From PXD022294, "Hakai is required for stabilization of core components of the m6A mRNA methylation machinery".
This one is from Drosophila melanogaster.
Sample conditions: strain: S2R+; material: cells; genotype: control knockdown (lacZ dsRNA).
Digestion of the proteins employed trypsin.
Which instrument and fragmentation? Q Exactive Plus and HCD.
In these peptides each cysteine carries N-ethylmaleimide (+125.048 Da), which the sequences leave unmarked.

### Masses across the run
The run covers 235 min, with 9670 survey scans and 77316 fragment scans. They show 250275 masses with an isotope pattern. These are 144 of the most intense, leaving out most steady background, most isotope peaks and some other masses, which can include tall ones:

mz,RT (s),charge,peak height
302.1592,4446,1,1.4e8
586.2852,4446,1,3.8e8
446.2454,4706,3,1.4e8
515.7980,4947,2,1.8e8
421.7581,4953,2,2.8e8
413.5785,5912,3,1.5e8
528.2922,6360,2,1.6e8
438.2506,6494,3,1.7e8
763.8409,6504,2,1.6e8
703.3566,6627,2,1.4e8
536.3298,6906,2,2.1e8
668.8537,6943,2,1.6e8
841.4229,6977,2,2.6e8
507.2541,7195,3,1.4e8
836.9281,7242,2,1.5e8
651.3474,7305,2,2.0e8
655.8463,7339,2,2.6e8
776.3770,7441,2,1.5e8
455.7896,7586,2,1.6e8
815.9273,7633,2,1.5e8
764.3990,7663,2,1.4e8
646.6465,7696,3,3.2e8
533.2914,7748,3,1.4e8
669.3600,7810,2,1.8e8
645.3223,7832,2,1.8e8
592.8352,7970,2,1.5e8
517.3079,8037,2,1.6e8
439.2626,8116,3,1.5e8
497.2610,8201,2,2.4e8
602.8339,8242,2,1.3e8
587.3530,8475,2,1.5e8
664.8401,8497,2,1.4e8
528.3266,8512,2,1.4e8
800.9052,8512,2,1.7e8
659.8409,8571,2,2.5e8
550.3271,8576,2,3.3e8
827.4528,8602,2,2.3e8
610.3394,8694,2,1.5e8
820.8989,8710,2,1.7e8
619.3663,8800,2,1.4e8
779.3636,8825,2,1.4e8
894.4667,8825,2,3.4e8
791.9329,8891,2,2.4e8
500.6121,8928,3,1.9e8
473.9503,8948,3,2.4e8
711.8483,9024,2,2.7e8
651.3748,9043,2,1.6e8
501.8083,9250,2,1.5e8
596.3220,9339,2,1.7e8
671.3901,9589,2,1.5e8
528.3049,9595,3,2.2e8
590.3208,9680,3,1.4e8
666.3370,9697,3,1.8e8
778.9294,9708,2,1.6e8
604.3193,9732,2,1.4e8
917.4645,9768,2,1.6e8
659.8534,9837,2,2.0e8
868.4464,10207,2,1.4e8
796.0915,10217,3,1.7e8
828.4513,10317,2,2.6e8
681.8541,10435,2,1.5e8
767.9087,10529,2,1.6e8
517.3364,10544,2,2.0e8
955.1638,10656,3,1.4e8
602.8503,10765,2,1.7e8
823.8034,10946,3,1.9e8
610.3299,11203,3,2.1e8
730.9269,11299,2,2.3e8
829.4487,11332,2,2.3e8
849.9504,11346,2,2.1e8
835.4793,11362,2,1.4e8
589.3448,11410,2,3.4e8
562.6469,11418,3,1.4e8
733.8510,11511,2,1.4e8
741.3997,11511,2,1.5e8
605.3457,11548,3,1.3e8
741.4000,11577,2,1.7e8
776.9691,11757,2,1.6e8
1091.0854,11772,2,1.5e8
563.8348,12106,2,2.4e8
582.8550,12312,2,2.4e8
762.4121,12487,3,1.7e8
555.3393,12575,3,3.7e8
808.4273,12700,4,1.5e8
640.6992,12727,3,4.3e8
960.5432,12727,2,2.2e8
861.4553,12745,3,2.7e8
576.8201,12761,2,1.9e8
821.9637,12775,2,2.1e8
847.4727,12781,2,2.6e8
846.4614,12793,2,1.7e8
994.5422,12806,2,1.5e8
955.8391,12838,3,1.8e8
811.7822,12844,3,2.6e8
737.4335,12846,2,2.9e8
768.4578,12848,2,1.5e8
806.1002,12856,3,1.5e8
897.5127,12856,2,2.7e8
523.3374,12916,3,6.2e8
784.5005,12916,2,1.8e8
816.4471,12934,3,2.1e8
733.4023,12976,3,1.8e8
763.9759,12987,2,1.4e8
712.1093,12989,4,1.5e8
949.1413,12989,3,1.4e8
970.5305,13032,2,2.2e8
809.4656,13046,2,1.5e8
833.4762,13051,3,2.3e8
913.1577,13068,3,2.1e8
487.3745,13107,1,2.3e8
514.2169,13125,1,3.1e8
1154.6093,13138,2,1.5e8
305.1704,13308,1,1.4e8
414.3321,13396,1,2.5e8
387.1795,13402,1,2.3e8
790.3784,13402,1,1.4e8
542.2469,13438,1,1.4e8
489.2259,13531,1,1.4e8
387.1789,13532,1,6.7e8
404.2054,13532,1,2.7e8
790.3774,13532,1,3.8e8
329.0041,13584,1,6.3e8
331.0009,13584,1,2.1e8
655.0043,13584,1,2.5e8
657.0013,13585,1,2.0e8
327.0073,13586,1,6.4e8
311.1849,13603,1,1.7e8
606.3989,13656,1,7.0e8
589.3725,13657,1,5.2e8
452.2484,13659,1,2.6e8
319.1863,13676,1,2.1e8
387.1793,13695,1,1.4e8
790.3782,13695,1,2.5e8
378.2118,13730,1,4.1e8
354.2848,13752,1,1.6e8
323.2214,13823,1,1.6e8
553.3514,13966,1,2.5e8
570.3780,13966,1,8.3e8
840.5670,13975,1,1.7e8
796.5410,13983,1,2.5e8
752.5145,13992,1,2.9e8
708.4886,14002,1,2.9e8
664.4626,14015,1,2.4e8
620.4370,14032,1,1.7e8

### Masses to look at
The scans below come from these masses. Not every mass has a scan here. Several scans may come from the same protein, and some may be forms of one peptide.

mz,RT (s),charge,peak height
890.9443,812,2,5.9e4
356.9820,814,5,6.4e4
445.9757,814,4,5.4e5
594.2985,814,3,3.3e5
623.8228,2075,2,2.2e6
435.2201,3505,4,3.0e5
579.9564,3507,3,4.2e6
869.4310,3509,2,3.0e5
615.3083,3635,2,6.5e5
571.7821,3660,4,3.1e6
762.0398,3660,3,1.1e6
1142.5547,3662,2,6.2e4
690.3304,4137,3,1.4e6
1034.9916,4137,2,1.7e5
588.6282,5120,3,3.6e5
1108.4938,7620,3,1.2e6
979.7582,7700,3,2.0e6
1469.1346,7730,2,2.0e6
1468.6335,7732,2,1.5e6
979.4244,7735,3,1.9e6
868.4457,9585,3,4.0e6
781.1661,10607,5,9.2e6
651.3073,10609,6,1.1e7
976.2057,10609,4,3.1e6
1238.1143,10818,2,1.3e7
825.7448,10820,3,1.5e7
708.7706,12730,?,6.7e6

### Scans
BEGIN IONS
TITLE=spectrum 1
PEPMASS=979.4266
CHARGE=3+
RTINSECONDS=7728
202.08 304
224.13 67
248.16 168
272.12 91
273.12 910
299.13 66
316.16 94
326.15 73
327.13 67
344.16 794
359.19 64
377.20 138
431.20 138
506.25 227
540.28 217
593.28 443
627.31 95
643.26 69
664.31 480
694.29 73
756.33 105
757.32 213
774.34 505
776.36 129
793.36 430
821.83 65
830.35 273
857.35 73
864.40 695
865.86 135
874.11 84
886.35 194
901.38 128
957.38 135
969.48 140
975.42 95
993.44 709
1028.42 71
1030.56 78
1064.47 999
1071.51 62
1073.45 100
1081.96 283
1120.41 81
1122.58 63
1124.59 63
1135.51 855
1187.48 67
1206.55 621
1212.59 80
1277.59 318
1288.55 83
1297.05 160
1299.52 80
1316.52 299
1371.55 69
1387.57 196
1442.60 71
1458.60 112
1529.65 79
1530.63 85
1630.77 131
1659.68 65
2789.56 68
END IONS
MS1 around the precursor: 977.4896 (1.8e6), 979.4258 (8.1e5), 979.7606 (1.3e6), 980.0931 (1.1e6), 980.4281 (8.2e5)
Peak annotations: 202.08 is b2, 248.16 is y2, 272.12 is int(EAA), 273.12 is b3, 316.16 is a4, 326.15 is b4-H2O, 327.13 is b4-NH3, 344.16 is b4, 359.19 is y3-H2O, 377.20 is y3, 431.20 is int(PVSM(+15.99)), 506.25 is y4, 540.28 is b6, 593.28 is y5, 627.31 is b7, 643.26 is int(PSLDDD), 664.31 is y6, 756.33 is b8-H2O, 757.32 is b8-NH3, 774.34 is b8, 793.36 is y7, 864.40 is y8, 975.42 is y9-H2O, 993.44 is y9, 1064.47 is y10, 1071.51 is b11, 1073.45 is y21-NH3^2, 1081.96 is y21^2, 1135.51 is y11, 1206.55 is y12, 1277.59 is y13, 1288.55 is y25-NH3^2, 1297.05 is y25^2, 1530.63 is b15, 1659.68 is b16
Leading candidate: SNAAPVSM(+15.99)PSLDDDNEAAAAEAEASEETK, probability 99%
Source protein: LD15904p (pzg, Q9VP57)

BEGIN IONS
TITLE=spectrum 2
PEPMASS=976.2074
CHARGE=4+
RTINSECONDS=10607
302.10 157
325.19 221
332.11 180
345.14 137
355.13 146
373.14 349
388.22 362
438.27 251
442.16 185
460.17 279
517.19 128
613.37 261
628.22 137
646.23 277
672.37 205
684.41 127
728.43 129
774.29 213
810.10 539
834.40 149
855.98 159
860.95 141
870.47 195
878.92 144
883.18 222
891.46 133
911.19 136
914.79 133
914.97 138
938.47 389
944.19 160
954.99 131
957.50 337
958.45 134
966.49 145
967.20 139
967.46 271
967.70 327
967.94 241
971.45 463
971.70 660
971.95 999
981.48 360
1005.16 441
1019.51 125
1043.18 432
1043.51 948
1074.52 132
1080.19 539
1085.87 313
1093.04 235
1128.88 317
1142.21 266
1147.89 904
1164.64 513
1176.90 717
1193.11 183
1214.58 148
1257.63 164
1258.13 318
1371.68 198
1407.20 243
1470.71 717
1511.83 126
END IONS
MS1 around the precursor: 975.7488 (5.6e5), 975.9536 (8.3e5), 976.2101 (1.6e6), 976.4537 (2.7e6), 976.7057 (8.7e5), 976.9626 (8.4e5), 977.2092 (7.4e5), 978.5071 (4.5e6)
Peak annotations: 302.10 is int(GDE), 332.11 is int(DES), 345.14 is a4, 355.13 is b4-H2O, 373.14 is b4, 388.22 is y4, 442.16 is b5-H2O, 460.17 is b5, 517.19 is b6, 613.37 is y6, 628.22 is b7-H2O, 646.23 is b7, 684.41 is y7, 774.29 is b8, 834.40 is y16^2, 870.47 is y9, 914.79 is y25^3, 938.47 is y26^3, 954.99 is y18^2, 957.50 is y10, 971.45 is parent-H2O^4, 971.70 is parent-NH3^4, 971.95 is parent-NH3^4 isotope, 981.48 is y27^3, 1005.16 is y28^3, 1019.51 is y19^2, 1043.18 is y29^3, 1043.51 is y29^3 isotope, 1085.87 is y30^3, 1093.04 is y20^2, 1128.88 is y31^3, 1147.89 is y32^3, 1176.90 is y33^3, 1193.11 is y22^2, 1257.63 is y23^2, 1258.13 is y23^2 isotope, 1371.68 is y25^2, 1407.20 is y26^2
Leading candidate: AGDESGEQNAEADIESLFEKLHSDKNESGEAPKPGSK selected as M+1, probability 98%
Source protein: LD15904p (pzg, Q9VP57)

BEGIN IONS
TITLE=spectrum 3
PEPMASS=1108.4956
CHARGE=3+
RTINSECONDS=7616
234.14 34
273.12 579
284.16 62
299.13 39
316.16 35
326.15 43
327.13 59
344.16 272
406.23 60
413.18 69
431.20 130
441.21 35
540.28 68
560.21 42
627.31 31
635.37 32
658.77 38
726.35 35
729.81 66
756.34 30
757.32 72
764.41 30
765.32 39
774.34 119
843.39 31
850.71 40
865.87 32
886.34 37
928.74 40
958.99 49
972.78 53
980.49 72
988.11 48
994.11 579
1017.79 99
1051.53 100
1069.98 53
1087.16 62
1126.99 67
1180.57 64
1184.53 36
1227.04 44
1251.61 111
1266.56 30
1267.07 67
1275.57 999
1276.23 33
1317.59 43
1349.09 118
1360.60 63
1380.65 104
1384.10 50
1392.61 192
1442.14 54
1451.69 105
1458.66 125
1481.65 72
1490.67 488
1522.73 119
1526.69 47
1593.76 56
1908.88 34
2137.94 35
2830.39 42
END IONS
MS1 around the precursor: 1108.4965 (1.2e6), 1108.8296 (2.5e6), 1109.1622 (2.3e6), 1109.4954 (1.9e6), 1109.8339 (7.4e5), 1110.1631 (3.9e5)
Relative to scan 1, this peptide measures about 387.21 Da heavier. The peaks in common include that scan's b3, b4, b6, b7 and b8. Shifted by that mass: scan 1's y2 to 635.37 (y6 here), y3 to 764.41 (y7 here), y5 to 980.49 (y9 here), y6 to 1051.53 (y10 here), y7 to 1180.57 (y11 here).
Peak annotations: 234.14 is y2, 273.12 is b3, 284.16 is int(PVS), 316.16 is a4, 326.15 is b4-H2O, 327.13 is b4-NH3, 344.16 is b4, 406.23 is y4, 431.20 is int(PVSM(+15.99)), 441.21 is b5, 540.28 is b6, 627.31 is b7, 635.37 is y6, 726.35 is y14^2, 756.34 is b8-H2O, 757.32 is b8-NH3, 764.41 is y7, 774.34 is b8, 980.49 is y9, 1017.79 is y30^3, 1051.53 is y10, 1087.16 is parent-CH4SO^3, 1126.99 is y22^2, 1180.57 is y11, 1227.04 is y24^2, 1251.61 is y12, 1266.56 is y25-H2O^2, 1267.07 is y25-NH3^2, 1275.57 is y25^2, 1349.09 is y26^2, 1360.60 is y27-CH4SO^2, 1380.65 is y13, 1384.10 is y27-NH3^2, 1392.61 is y27^2, 1442.14 is y28^2, 1451.69 is y14, 1458.66 is y29-CH4SO^2, 1481.65 is y29-H2O^2, 1490.67 is y29^2, 1522.73 is y15, 1593.76 is y16, 2137.94 is y21
Leading candidate: SNAAPVSM(+15.99)PSLDDDNEAAAAEAEASEETKTASK, probability 99%
Source protein: LD15904p (pzg, Q9VP57)

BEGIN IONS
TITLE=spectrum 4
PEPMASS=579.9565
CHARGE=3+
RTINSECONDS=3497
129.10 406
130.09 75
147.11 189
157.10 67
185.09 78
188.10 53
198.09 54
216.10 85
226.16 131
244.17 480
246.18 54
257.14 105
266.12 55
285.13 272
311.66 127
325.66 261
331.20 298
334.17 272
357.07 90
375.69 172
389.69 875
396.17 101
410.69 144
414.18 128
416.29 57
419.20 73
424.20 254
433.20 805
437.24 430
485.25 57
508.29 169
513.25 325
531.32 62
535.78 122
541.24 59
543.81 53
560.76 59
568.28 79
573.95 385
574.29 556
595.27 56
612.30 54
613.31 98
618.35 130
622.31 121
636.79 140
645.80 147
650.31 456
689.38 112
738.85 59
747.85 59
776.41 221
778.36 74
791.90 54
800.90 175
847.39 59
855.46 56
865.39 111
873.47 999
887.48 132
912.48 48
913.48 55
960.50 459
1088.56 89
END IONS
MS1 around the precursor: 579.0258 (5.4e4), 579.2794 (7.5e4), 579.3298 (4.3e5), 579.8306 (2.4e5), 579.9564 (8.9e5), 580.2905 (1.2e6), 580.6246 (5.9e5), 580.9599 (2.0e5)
Peak annotations: 129.10 is y1-H2O, 130.09 is y1-NH3, 147.11 is y1, 157.10 is y3-H2O^2, 185.09 is int(SP), 188.10 is int(QS-CO), 198.09 is int(QS-H2O), 216.10 is int(QS), 226.16 is y2-H2O, 244.17 is y2, 257.14 is a2, 266.12 is int(HQ), 285.13 is b2, 325.66 is b5^2, 331.20 is y3, 389.69 is b6^2, 396.17 is b3-H2O, 414.18 is b3, 424.20 is b7-H2O^2, 433.20 is b7^2, 437.24 is y9^2, 485.25 is a4, 513.25 is b4, 531.32 is y5, 535.78 is y11-H2O^2, 560.76 is b10^2, 573.95 is parent-H2O^3, 574.29 is parent-NH3^3, 595.27 is b11-H2O^2, 613.31 is y12^2, 618.35 is y6, 622.31 is a5, 645.80 is b12-H2O^2, 650.31 is b5, 689.38 is y7, 738.85 is b14-H2O^2, 747.85 is b14^2, 776.41 is y8, 778.36 is b6, 791.90 is y15-H2O^2, 800.90 is y15^2, 847.39 is b7-H2O, 855.46 is y9-H2O, 865.39 is b7, 873.47 is y9, 960.50 is y10, 1088.56 is y11
Leading candidate: HFEVHQSPSASTVSPK, probability 99%
Source protein: LD15904p (pzg, Q9VP57)

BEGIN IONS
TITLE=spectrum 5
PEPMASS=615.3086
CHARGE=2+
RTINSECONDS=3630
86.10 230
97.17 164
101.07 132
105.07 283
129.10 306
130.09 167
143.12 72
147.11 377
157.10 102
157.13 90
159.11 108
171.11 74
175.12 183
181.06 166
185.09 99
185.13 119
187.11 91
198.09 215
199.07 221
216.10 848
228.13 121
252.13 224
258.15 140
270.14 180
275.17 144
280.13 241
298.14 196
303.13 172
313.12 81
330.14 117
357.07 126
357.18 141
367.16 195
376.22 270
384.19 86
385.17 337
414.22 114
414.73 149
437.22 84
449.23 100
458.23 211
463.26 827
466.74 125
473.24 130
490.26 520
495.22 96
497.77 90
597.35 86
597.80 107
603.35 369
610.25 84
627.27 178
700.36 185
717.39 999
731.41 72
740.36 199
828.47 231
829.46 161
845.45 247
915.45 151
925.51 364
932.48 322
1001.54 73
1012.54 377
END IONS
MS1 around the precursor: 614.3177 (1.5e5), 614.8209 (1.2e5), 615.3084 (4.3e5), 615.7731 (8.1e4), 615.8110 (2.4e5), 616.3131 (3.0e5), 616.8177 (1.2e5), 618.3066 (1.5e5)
Peak annotations: 86.10 is imm(L/I), 101.07 is imm(Q), 129.10 is y1-H2O, 130.09 is y1-NH3, 147.11 is y1, 159.11 is int(SV-CO), 181.06 is b2-H2O, 187.11 is int(SV), 199.07 is b2, 228.13 is int(NL), 258.15 is y2-NH3, 270.14 is a3, 275.17 is y2, 280.13 is b3-H2O, 298.14 is b3, 330.14 is int(SQN), 357.18 is a4, 367.16 is b4-H2O, 376.22 is y3, 385.17 is b4, 414.22 is y7-H2O^2, 458.23 is y8-NH3^2, 466.74 is y8^2, 473.24 is y4-NH3, 490.26 is y4, 495.22 is b5-H2O, 603.35 is y5, 610.25 is b6-NH3, 627.27 is b6, 700.36 is y6-NH3, 717.39 is y6, 740.36 is b7, 845.45 is y7, 915.45 is y8-NH3, 932.48 is y8
Leading candidate: (-17.03)-QSVSQNLNTQK, probability 99%
Source protein: LD15904p (pzg, Q9VP57)
Probable co-eluting peptide: SQSPPSEQIVR (2+, m/z 614.32): 175.12 is y1, 216.10 is b2, 303.13 is b3, 731.41 is y6, 925.51 is y8, 1012.54 is y9

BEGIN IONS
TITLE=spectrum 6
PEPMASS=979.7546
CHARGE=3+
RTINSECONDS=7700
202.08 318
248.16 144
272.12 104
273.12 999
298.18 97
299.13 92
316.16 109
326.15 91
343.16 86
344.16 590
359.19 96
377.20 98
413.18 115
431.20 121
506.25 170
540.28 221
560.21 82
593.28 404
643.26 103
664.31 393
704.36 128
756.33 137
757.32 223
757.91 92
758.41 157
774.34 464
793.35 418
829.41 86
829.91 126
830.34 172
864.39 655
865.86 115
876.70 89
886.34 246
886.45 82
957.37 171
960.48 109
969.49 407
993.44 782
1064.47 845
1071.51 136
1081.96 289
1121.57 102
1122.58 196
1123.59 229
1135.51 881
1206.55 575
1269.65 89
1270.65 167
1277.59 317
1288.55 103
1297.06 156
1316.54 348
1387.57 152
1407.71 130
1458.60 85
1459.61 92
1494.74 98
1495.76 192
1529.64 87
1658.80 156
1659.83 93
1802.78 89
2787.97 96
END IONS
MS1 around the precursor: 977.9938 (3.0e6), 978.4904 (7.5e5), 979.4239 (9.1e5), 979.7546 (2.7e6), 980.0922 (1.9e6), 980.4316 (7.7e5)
Peak annotations: 202.08 is b2, 248.16 is y2, 272.12 is int(EAA), 273.12 is b3, 298.18 is int(PSL), 316.16 is a4, 326.15 is b4-H2O, 343.16 is int(EAAA), 344.16 is b4, 359.19 is y3-H2O, 377.20 is y3, 431.20 is int(PVSM(+15.99)), 506.25 is y4, 540.28 is b6, 593.28 is y5, 643.26 is int(PSLDDD), 664.31 is y6, 756.33 is b8-H2O, 757.32 is b8-NH3, 774.34 is b8, 793.35 is y7, 864.39 is y8, 993.44 is y9, 1064.47 is y10, 1071.51 is b11, 1081.96 is y21^2, 1135.51 is y11, 1206.55 is y12, 1277.59 is y13, 1288.55 is y25-NH3^2, 1297.06 is y25^2
Leading candidate: SNAAPVSM(+15.99)PSLDDDNEAAAAEAEASEETK selected as M+1, probability 99%
Source protein: LD15904p (pzg, Q9VP57)

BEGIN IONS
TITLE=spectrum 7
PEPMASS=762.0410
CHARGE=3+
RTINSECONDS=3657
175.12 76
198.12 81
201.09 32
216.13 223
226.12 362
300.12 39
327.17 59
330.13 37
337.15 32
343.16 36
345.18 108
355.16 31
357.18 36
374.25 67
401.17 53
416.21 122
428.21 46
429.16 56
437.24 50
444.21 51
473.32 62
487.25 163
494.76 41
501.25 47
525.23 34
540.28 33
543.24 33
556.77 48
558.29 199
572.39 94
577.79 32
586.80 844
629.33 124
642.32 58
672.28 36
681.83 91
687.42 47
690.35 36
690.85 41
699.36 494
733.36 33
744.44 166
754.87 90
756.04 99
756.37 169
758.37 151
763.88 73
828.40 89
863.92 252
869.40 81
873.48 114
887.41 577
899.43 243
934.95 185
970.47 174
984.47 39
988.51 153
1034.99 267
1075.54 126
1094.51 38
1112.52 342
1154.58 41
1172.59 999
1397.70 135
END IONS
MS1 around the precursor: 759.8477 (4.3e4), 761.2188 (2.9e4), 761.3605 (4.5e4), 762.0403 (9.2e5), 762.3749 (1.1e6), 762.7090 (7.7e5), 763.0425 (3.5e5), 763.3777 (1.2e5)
Peak annotations: 175.12 is y1, 198.12 is b2-H2O, 201.09 is int(EA), 216.13 is b2, 226.12 is int(PQ), 300.12 is int(PSD), 327.17 is b3-H2O, 330.13 is int(AEE), 337.15 is int(EPQ-H2O), 343.16 is int(EAAA), 345.18 is b3, 355.16 is int(EPQ), 374.25 is y3, 401.17 is int(AAEE), 416.21 is b4, 429.16 is int(PSDE), 437.24 is y8^2, 444.21 is b9^2, 473.32 is y4, 487.25 is b5, 494.76 is y9^2, 525.23 is int(PQPSD), 540.28 is b6-H2O, 556.77 is b11^2, 558.29 is b6, 572.39 is y5, 577.79 is y11-H2O^2, 586.80 is y11^2, 629.33 is b7, 642.32 is y12-NH3^2, 687.42 is y6, 690.35 is y13-H2O^2, 690.85 is y13-NH3^2, 699.36 is y13^2, 744.44 is y7, 754.87 is y14-H2O^2, 756.04 is parent-H2O^3, 756.37 is parent-NH3^3, 758.37 is b8, 763.88 is y14^2, 828.40 is y15^2, 863.92 is y16^2, 869.40 is b9-H2O, 873.48 is y8, 887.41 is b9, 899.43 is y17^2, 934.95 is y18^2, 970.47 is y19^2, 984.47 is b10, 988.51 is y9, 1034.99 is y20^2, 1075.54 is y10, 1094.51 is b11-H2O, 1112.52 is b11, 1154.58 is y11-H2O, 1172.59 is y11, 1397.70 is y13
Leading candidate: SKEAAAAEEPQPSDEGDVVAKR, probability 99%
Source protein: LD15904p (pzg, Q9VP57)

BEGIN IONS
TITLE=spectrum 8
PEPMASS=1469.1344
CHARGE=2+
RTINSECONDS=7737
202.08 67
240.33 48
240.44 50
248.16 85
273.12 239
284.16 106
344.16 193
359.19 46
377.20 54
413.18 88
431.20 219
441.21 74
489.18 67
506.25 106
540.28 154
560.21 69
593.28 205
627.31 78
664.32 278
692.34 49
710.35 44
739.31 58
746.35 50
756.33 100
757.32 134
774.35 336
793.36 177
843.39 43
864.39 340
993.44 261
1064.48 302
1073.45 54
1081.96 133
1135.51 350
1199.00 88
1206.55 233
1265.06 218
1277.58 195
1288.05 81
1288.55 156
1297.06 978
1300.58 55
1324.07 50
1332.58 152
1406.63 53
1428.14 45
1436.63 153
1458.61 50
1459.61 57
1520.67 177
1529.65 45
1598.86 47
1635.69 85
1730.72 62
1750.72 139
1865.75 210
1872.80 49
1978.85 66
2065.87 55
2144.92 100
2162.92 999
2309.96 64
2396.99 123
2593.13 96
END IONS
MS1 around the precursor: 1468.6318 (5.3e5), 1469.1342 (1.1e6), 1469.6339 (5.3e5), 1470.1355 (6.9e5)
Peak annotations: 202.08 is b2, 248.16 is y2, 273.12 is b3, 284.16 is int(PVS), 344.16 is b4, 359.19 is y3-H2O, 377.20 is y3, 431.20 is int(PVSM(+15.99)), 441.21 is b5, 506.25 is y4, 540.28 is b6, 593.28 is y5, 627.31 is b7, 664.32 is y6, 710.35 is b8-CH4SO, 746.35 is a8, 756.33 is b8-H2O, 757.32 is b8-NH3, 774.35 is b8, 793.36 is y7, 864.39 is y8, 993.44 is y9, 1064.48 is y10, 1073.45 is y21-NH3^2, 1081.96 is y21^2, 1135.51 is y11, 1199.00 is y23^2, 1206.55 is y12, 1265.06 is y25-CH4SO^2, 1277.58 is y13, 1288.05 is y25-H2O^2, 1288.55 is y25-NH3^2, 1297.06 is y25^2, 1300.58 is y26-CH4SO^2, 1324.07 is y26-NH3^2, 1332.58 is y26^2, 1406.63 is y14, 1436.63 is parent-CH4SO^2, 1520.67 is y15, 1635.69 is y16, 1730.72 is b17, 1750.72 is y17, 1865.75 is y18, 1872.80 is b19, 1978.85 is y19, 2065.87 is y20, 2144.92 is y21-H2O, 2162.92 is y21, 2309.96 is y22, 2396.99 is y23, 2593.13 is y25
Leading candidate: SNAAPVSM(+15.99)PSLDDDNEAAAAEAEASEETK selected as M+1, probability 99%
Source protein: LD15904p (pzg, Q9VP57)

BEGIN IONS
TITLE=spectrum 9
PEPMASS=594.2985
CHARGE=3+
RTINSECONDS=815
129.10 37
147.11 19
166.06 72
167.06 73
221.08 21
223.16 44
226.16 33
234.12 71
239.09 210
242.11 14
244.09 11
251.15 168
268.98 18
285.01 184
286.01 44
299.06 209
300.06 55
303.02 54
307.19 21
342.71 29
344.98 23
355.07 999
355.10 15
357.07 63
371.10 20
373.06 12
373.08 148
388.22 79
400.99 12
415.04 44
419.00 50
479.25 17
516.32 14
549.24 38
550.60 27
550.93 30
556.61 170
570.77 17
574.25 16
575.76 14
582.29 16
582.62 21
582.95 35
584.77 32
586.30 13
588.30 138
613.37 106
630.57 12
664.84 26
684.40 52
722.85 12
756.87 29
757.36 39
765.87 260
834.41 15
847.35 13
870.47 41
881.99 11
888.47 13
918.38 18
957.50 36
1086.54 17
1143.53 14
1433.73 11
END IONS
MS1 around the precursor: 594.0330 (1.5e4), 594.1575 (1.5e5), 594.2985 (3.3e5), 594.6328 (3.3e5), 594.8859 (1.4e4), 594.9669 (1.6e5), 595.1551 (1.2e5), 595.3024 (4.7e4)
Peak annotations: 129.10 is y1-H2O, 147.11 is y1, 223.16 is a2, 242.11 is int(PGS), 251.15 is b2, 307.19 is y6^2, 342.71 is y7^2, 388.22 is y4, 479.25 is y10^2, 516.32 is y5, 549.24 is b10^2, 556.61 is y16^3, 575.76 is b11-H2O^2, 584.77 is b11^2, 588.30 is parent-H2O^3, 613.37 is y6, 664.84 is y13^2, 684.40 is y7, 756.87 is y15-H2O^2, 757.36 is y15-NH3^2, 765.87 is y15^2, 834.41 is y16^2, 870.47 is y9, 957.50 is y10, 1086.54 is y11
Leading candidate: LHSDKNESGEAPKPGSK, probability 99%
Source protein: LD15904p (pzg, Q9VP57)

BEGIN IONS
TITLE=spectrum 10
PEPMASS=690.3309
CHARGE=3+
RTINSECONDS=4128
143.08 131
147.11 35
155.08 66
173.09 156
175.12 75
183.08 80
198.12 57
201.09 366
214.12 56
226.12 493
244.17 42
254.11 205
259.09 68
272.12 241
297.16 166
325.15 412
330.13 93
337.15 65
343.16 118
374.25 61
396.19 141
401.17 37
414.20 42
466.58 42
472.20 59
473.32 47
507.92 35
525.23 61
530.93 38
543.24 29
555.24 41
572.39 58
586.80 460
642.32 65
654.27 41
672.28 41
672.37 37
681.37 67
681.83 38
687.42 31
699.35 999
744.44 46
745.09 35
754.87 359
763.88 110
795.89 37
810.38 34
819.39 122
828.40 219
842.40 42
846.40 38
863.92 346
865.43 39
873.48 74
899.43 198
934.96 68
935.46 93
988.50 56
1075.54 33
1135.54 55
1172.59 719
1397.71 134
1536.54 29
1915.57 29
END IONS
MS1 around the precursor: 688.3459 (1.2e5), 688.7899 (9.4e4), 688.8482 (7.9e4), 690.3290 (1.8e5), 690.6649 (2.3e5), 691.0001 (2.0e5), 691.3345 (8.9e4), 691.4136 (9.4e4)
Relative to scan 7, this peptide measures about 215.13 Da lighter. Shared peaks include scan 7's y11^2, y13, y13^2, y14^2, y15^2, y16^2, y17^2 and y18^2. Moved by the same mass: that scan's b4 to 201.09 (b2 here), b5 to 272.12 (b3 here), b6 to 343.16 (b4 here), b7 to 414.20 (b5 here), b8 to 543.24 (b6 here).
Peak annotations: 143.08 is int(AA), 173.09 is a2, 175.12 is y1, 183.08 is b2-H2O, 198.12 is int(PQ-CO), 201.09 is b2, 214.12 is int(AAA), 226.12 is int(PQ), 254.11 is b3-H2O, 259.09 is int(EE), 272.12 is b3, 325.15 is b4-H2O, 330.13 is int(AEE), 343.16 is b4, 374.25 is y3, 396.19 is b5-H2O, 401.17 is int(AAEE), 414.20 is b5, 473.32 is y4, 525.23 is b6-H2O, 543.24 is b6, 572.39 is y5, 586.80 is y11^2, 642.32 is y12-NH3^2, 654.27 is b7-H2O, 672.28 is b7, 687.42 is y6, 699.35 is y13^2, 744.44 is y7, 754.87 is y14-H2O^2, 763.88 is y14^2, 819.39 is y15-H2O^2, 828.40 is y15^2, 863.92 is y16^2, 873.48 is y8, 899.43 is y17^2, 934.96 is y18^2, 935.46 is y18^2 isotope, 988.50 is y9, 1075.54 is y10, 1172.59 is y11, 1397.71 is y13
Leading candidate: EAAAAEEPQPSDEGDVVAKR, probability 99%
Source protein: LD15904p (pzg, Q9VP57)

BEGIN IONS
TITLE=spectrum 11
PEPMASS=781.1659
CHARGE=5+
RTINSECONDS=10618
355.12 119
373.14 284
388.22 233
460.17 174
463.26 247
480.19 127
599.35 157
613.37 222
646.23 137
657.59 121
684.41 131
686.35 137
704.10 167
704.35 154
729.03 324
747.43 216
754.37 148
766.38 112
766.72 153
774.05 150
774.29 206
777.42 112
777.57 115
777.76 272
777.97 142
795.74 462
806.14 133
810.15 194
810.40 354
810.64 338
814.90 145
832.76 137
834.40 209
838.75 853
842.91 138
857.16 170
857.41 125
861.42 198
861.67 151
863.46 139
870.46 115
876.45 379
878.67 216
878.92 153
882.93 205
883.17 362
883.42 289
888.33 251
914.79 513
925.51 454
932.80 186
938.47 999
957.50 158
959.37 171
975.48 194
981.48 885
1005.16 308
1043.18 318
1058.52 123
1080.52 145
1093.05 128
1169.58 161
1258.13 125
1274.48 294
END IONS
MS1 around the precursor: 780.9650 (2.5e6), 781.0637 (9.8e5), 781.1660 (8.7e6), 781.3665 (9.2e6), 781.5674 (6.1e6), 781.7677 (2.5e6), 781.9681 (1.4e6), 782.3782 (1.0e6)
Peak annotations: 355.12 is b4-H2O, 373.14 is b4, 388.22 is y4, 460.17 is b5, 613.37 is y6, 646.23 is b7, 684.41 is y7, 729.03 is y20^3, 766.72 is y21^3, 774.29 is b8, 777.57 is parent-NH3^5, 777.76 is parent-NH3^5 isotope, 777.97 is parent-NH3^5 2nd isotope, 795.74 is y22^3, 834.40 is y16^2, 838.75 is y23^3, 870.46 is y9, 876.45 is y24^3, 888.33 is b9, 914.79 is y25^3, 938.47 is y26^3, 957.50 is y10, 959.37 is b10, 981.48 is y27^3, 1005.16 is y28^3, 1043.18 is y29^3, 1093.05 is y20^2, 1274.48 is b13
Leading candidate: AGDESGEQNAEADIESLFEKLHSDKNESGEAPKPGSK selected as M+1, probability 99%
Source protein: LD15904p (pzg, Q9VP57)

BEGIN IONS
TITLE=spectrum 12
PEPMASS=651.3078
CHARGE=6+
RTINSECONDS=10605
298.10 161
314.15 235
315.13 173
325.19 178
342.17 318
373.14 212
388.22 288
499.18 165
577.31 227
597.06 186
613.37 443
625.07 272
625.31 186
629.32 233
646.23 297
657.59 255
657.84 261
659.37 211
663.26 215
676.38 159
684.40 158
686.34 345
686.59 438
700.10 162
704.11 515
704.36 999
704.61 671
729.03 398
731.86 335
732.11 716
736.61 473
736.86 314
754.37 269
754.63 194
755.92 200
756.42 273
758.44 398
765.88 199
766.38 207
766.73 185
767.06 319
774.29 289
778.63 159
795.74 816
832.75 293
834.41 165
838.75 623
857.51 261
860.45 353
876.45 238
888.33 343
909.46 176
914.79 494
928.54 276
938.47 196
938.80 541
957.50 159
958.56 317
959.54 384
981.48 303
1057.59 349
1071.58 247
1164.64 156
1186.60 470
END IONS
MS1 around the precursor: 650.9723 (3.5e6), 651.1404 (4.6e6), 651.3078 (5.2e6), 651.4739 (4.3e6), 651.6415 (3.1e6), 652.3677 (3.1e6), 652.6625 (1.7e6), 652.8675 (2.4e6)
Peak annotations: 315.13 is int(GEQ), 373.14 is b4, 388.22 is y4, 499.18 is b6-H2O, 613.37 is y6, 646.23 is b7, 684.40 is y7, 729.03 is y20^3, 765.88 is y15^2, 766.38 is y15^2 isotope, 766.73 is y21^3, 767.06 is y21^3 isotope, 774.29 is b8, 795.74 is y22^3, 838.75 is y23^3, 876.45 is y24^3, 888.33 is b9, 914.79 is y25^3, 938.47 is y26^3, 938.80 is y26^3 isotope, 957.50 is y10, 981.48 is y27^3
Leading candidate: AGDESGEQNAEADIESLFEKLHSDKNESGEAPKPGSK selected as M+2, probability 98%
Source protein: LD15904p (pzg, Q9VP57)

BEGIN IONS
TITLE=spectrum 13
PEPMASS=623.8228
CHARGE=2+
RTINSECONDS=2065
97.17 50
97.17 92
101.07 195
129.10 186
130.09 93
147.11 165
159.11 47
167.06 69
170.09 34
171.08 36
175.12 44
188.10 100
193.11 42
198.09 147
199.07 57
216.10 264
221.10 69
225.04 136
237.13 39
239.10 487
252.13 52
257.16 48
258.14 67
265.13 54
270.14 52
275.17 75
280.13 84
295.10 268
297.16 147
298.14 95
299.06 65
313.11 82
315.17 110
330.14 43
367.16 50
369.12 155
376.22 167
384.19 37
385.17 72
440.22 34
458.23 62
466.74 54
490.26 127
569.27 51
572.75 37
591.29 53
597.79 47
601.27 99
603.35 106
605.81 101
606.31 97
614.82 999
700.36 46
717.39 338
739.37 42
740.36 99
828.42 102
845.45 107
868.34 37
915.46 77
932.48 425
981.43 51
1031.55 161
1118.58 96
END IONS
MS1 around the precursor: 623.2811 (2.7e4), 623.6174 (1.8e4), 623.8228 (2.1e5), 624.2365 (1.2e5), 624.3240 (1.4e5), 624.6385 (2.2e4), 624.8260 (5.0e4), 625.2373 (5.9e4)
Relative to scan 5, this peptide measures about 17.03 Da heavier. Shared peaks include that scan's y2, y3, y4, y5, y6, y7, y8 and y8^2. Shifted by that mass: that scan's b2 to 216.10, b3 to 315.17.
Peak annotations: 101.07 is a1, 129.10 is y1-H2O, 130.09 is y1-NH3, 147.11 is y1, 188.10 is a2, 198.09 is b2-H2O, 199.07 is b2-NH3, 216.10 is b2, 257.16 is y2-H2O, 258.14 is y2-NH3, 275.17 is y2, 297.16 is b3-H2O, 298.14 is b3-NH3, 315.17 is b3, 330.14 is int(SQN), 376.22 is y3, 384.19 is b4-H2O, 385.17 is b4-NH3, 458.23 is y8-NH3^2, 466.74 is y8^2, 490.26 is y4, 603.35 is y5, 614.82 is parent-H2O^2, 700.36 is y6-NH3, 717.39 is y6, 739.37 is b7-H2O, 740.36 is b7-NH3, 828.42 is y7-NH3, 845.45 is y7, 915.46 is y8-NH3, 932.48 is y8, 1031.55 is y9, 1118.58 is y10
Leading candidate: QSVSQNLNTQK, probability 99%
Source protein: LD15904p (pzg, Q9VP57)

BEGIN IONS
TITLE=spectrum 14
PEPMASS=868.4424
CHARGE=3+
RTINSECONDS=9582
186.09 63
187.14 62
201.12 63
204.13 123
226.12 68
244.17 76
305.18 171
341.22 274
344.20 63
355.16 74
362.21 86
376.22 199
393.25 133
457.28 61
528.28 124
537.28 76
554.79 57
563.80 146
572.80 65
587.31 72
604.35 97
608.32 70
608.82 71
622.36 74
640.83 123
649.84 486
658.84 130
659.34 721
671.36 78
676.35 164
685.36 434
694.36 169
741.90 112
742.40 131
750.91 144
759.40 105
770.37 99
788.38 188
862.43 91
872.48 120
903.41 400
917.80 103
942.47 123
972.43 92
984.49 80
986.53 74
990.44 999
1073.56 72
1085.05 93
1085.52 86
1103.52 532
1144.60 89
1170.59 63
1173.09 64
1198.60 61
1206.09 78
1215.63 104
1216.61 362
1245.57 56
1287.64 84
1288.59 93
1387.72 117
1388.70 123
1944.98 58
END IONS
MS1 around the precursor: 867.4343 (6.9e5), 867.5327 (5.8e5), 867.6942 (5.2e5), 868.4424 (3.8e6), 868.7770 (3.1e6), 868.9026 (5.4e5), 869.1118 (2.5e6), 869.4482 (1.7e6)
Peak annotations: 201.12 is int(LS), 204.13 is y2, 305.18 is y3, 355.16 is int(PGEA), 376.22 is y4, 528.28 is b12-H2O^2, 537.28 is b12^2, 563.80 is b13-H2O^2, 572.80 is b13^2, 587.31 is b7, 608.32 is b14^2, 608.82 is b14^2 isotope, 649.84 is b15-H2O^2, 658.84 is b15^2, 659.34 is y7, 685.36 is b16-H2O^2, 694.36 is b16^2, 741.90 is b17-H2O^2, 742.40 is b17-H2O^2 isotope, 750.91 is b17^2, 759.40 is b9, 770.37 is y8-H2O, 788.38 is y8, 862.43 is parent-H2O^3, 872.48 is b10, 903.41 is y9, 972.43 is y10-H2O, 986.53 is b11, 990.44 is y10, 1073.56 is b12, 1103.52 is y11, 1144.60 is b13, 1198.60 is b14-NH3, 1215.63 is b14, 1216.61 is y12, 1287.64 is y13, 1387.72 is b16, 1388.70 is y14, 1944.98 is b21
Leading candidate: KATSAGATALNSAATALLSDEPGEATGK, probability 99%
Source protein: LD15904p (pzg, Q9VP57)

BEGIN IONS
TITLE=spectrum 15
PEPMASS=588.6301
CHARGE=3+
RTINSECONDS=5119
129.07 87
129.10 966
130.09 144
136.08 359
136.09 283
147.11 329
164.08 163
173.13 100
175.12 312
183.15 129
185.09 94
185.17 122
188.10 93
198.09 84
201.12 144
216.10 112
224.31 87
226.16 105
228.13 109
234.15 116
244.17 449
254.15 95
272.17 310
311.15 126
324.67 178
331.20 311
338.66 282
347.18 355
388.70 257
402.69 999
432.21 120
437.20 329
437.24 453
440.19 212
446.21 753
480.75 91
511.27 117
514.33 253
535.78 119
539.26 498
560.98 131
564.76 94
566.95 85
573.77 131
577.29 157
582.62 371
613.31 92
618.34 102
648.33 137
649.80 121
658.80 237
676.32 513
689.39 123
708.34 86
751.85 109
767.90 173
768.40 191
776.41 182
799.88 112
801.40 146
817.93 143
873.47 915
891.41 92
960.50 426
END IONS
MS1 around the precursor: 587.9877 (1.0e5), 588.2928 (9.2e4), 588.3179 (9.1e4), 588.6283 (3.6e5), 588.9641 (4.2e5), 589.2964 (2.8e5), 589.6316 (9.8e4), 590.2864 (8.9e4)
Against scan 4, this peptide measures about 26.02 Da heavier. Shared peaks include that scan's y3, y6, y7, y8, y9, y9^2, y10 and y12^2. Moved by the same mass, divided by the ion's charge: scan 4's b2 to 311.15, b3 to 440.19, b4 to 539.26, b5 to 676.32, b5^2 to 338.66.
Peak annotations: 129.10 is y1-H2O, 130.09 is y1-NH3, 136.09 is a1, 147.11 is y1, 164.08 is b1, 173.13 is int(TV-CO), 185.09 is int(SP), 188.10 is int(QS-CO), 198.09 is int(QS-H2O), 201.12 is int(TV), 216.10 is int(QS), 226.16 is y2-H2O, 244.17 is y2, 311.15 is b2, 331.20 is y3, 338.66 is b5^2, 402.69 is b6^2, 437.20 is b7-H2O^2, 437.24 is y9^2, 440.19 is b3, 446.21 is b7^2, 480.75 is y10^2, 511.27 is a4, 535.78 is y11-H2O^2, 539.26 is b4, 564.76 is b10-H2O^2, 573.77 is b10^2, 582.62 is parent-H2O^3, 613.31 is y12^2, 618.34 is y6, 648.33 is a5, 658.80 is b12-H2O^2, 676.32 is b5, 689.39 is y7, 708.34 is b13-H2O^2, 751.85 is b14-H2O^2, 776.41 is y8, 873.47 is y9, 891.41 is b7, 960.50 is y10
Leading candidate: (+26.02)-HFEVHQSPSASTVSPK, probability 90%
Source protein: LD15904p (pzg, Q9VP57)

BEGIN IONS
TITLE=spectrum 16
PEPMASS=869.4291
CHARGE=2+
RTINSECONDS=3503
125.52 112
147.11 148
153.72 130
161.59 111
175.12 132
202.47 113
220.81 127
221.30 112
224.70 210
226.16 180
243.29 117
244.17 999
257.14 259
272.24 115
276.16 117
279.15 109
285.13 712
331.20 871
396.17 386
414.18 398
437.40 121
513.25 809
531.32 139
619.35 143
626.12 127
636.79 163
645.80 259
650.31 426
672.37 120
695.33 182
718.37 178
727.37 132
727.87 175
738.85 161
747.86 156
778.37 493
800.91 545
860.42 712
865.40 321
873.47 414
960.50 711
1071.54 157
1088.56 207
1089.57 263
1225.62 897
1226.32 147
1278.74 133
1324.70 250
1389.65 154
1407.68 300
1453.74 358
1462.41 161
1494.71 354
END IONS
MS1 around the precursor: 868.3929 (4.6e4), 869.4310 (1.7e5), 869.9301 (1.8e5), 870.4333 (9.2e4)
The same neutral mass as scan 4, in a different charge state and at about the same time. The peaks in common include scan 4's y1, y2, y3, y5, y9, y10, y11 and y15^2.
Peak annotations: 147.11 is y1, 226.16 is y2-H2O, 244.17 is y2, 257.14 is a2, 285.13 is b2, 331.20 is y3, 396.17 is b3-H2O, 414.18 is b3, 513.25 is b4, 531.32 is y5, 645.80 is b12-H2O^2, 650.31 is b5, 695.33 is b13-H2O^2, 718.37 is y14-H2O^2, 727.37 is y14^2, 727.87 is y14^2 isotope, 738.85 is b14-H2O^2, 747.86 is b14^2, 778.37 is b6, 800.91 is y15^2, 860.42 is parent-H2O^2, 865.40 is b7, 873.47 is y9, 960.50 is y10, 1071.54 is y11-NH3, 1088.56 is y11, 1089.57 is y11 isotope, 1225.62 is y12, 1324.70 is y13, 1389.65 is b13-H2O, 1407.68 is b13, 1453.74 is y14, 1494.71 is b14
Leading candidate: HFEVHQSPSASTVSPK, probability 99%
Source protein: LD15904p (pzg, Q9VP57)

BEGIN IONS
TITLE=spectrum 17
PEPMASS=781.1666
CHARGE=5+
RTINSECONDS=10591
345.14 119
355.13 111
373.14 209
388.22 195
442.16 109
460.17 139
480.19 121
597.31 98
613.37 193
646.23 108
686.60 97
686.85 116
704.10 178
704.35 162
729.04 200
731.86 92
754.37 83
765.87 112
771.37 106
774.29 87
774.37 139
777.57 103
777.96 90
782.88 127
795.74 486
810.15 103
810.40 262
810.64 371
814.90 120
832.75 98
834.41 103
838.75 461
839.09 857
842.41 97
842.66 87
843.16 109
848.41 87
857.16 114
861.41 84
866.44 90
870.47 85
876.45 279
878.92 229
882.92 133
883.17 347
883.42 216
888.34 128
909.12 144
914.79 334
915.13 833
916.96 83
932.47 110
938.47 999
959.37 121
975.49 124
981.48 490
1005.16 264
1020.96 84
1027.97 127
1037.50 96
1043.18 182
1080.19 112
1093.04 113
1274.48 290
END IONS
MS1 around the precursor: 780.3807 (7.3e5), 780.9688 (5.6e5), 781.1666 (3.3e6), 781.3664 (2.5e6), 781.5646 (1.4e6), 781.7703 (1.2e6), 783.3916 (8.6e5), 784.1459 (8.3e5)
Peak annotations: 345.14 is a4, 355.13 is b4-H2O, 373.14 is b4, 388.22 is y4, 442.16 is b5-H2O, 460.17 is b5, 613.37 is y6, 646.23 is b7, 729.04 is y20^3, 765.87 is y15^2, 774.29 is b8, 777.57 is parent-NH3^5, 795.74 is y22^3, 834.41 is y16^2, 838.75 is y23^3, 839.09 is y23^3 isotope, 870.47 is y9, 876.45 is y24^3, 914.79 is y25^3, 915.13 is y25^3 isotope, 938.47 is y26^3, 959.37 is b10, 981.48 is y27^3, 1005.16 is y28^3, 1043.18 is y29^3, 1093.04 is y20^2, 1274.48 is b13
Leading candidate: AGDESGEQNAEADIESLFEKLHSDKNESGEAPKPGSK selected as M+1, probability 90%
Source protein: LD15904p (pzg, Q9VP57)

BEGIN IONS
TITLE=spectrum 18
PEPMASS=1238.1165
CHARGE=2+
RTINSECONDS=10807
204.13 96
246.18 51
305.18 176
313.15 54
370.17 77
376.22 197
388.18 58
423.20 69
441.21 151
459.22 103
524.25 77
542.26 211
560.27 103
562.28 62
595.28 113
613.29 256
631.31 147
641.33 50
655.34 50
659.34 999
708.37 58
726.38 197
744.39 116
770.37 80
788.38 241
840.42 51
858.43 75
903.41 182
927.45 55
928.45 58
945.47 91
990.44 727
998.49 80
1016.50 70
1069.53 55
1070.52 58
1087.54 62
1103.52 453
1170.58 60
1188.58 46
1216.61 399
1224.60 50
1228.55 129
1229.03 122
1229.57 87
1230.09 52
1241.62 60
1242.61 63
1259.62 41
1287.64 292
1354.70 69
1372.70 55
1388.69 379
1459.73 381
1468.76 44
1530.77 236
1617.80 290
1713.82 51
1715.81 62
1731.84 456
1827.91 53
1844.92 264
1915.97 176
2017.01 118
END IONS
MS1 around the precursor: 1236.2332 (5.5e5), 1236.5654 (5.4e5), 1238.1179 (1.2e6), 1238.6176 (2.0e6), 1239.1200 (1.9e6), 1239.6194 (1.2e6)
Against scan 14, this peptide measures about 128.09 Da lighter. Shared peaks include scan 14's y7, y8, y9, y10, y11, y12, y13 and y14. Shifted by that mass: scan 14's b7 to 459.22 (b6 here), b9 to 631.31 (b8 here), b10 to 744.39 (b9 here), b11 to 858.43 (b10 here), b12 to 945.47 (b11 here).
Peak annotations: 204.13 is y2, 305.18 is y3, 313.15 is b4-H2O, 370.17 is b5-H2O, 376.22 is y4, 388.18 is b5, 441.21 is b6-H2O, 459.22 is b6, 542.26 is b7-H2O, 560.27 is b7, 562.28 is y6, 613.29 is b8-H2O, 631.31 is b8, 641.33 is y7-H2O, 659.34 is y7, 726.38 is b9-H2O, 744.39 is b9, 770.37 is y8-H2O, 788.38 is y8, 840.42 is b10-H2O, 858.43 is b10, 903.41 is y9, 927.45 is b11-H2O, 928.45 is b11-H2O isotope, 945.47 is b11, 990.44 is y10, 998.49 is b12-H2O, 1016.50 is b12, 1069.53 is b13-H2O, 1070.52 is b13-NH3, 1087.54 is b13, 1103.52 is y11, 1170.58 is b14-H2O, 1188.58 is b14, 1216.61 is y12, 1241.62 is b15-H2O, 1259.62 is b15, 1287.64 is y13, 1354.70 is b16-H2O, 1372.70 is b16, 1388.69 is y14, 1459.73 is y15, 1468.76 is b17-NH3, 1530.77 is y16, 1617.80 is y17, 1713.82 is y18-H2O, 1731.84 is y18, 1827.91 is y19-NH3, 1844.92 is y19, 1915.97 is y20, 2017.01 is y21
Leading candidate: ATSAGATALNSAATALLSDEPGEATGK, probability 99%
Source protein: LD15904p (pzg, Q9VP57)

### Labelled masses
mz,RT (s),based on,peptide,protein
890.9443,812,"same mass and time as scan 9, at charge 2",LHSDKNESGEAPKPGSK,pzg
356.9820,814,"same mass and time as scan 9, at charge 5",LHSDKNESGEAPKPGSK,pzg
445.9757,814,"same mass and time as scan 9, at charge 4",LHSDKNESGEAPKPGSK,pzg
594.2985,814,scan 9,LHSDKNESGEAPKPGSK,pzg
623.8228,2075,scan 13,QSVSQNLNTQK,pzg
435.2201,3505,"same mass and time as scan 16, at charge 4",HFEVHQSPSASTVSPK,pzg
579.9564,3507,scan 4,HFEVHQSPSASTVSPK,pzg
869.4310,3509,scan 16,HFEVHQSPSASTVSPK,pzg
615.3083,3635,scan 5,(-17.03)-QSVSQNLNTQK,pzg
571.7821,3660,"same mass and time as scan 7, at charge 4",SKEAAAAEEPQPSDEGDVVAKR,pzg
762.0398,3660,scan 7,SKEAAAAEEPQPSDEGDVVAKR,pzg
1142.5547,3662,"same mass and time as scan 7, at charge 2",SKEAAAAEEPQPSDEGDVVAKR,pzg
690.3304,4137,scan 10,EAAAAEEPQPSDEGDVVAKR,pzg
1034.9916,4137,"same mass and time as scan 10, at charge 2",EAAAAEEPQPSDEGDVVAKR,pzg
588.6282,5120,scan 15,(+26.02)-HFEVHQSPSASTVSPK,pzg
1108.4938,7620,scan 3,SNAAPVSM(+15.99)PSLDDDNEAAAAEAEASEETKTASK,pzg
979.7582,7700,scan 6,SNAAPVSM(+15.99)PSLDDDNEAAAAEAEASEETK selected as M+1,pzg
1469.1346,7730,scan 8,SNAAPVSM(+15.99)PSLDDDNEAAAAEAEASEETK selected as M+1,pzg
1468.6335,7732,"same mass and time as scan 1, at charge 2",SNAAPVSM(+15.99)PSLDDDNEAAAAEAEASEETK,pzg
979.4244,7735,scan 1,SNAAPVSM(+15.99)PSLDDDNEAAAAEAEASEETK,pzg
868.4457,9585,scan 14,KATSAGATALNSAATALLSDEPGEATGK,pzg
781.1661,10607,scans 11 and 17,AGDESGEQNAEADIESLFEKLHSDKNESGEAPKPGSK selected as M+1,pzg
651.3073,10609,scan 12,AGDESGEQNAEADIESLFEKLHSDKNESGEAPKPGSK selected as M+2,pzg
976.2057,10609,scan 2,AGDESGEQNAEADIESLFEKLHSDKNESGEAPKPGSK selected as M+1,pzg
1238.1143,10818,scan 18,ATSAGATALNSAATALLSDEPGEATGK,pzg
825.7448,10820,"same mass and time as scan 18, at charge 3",ATSAGATALNSAATALLSDEPGEATGK,pzg
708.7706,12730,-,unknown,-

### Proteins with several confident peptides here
- Scans 1, 2, 3, 4, 5, 6, 7, 8, 9, 10, 11, 12, 13, 14, 15, 16, 17 and 18: 10 peptides of LD15904p (pzg, Q9VP57). These scans cover residues 433-459, 520-584, 662-694 and 710-731 of its 996 residues.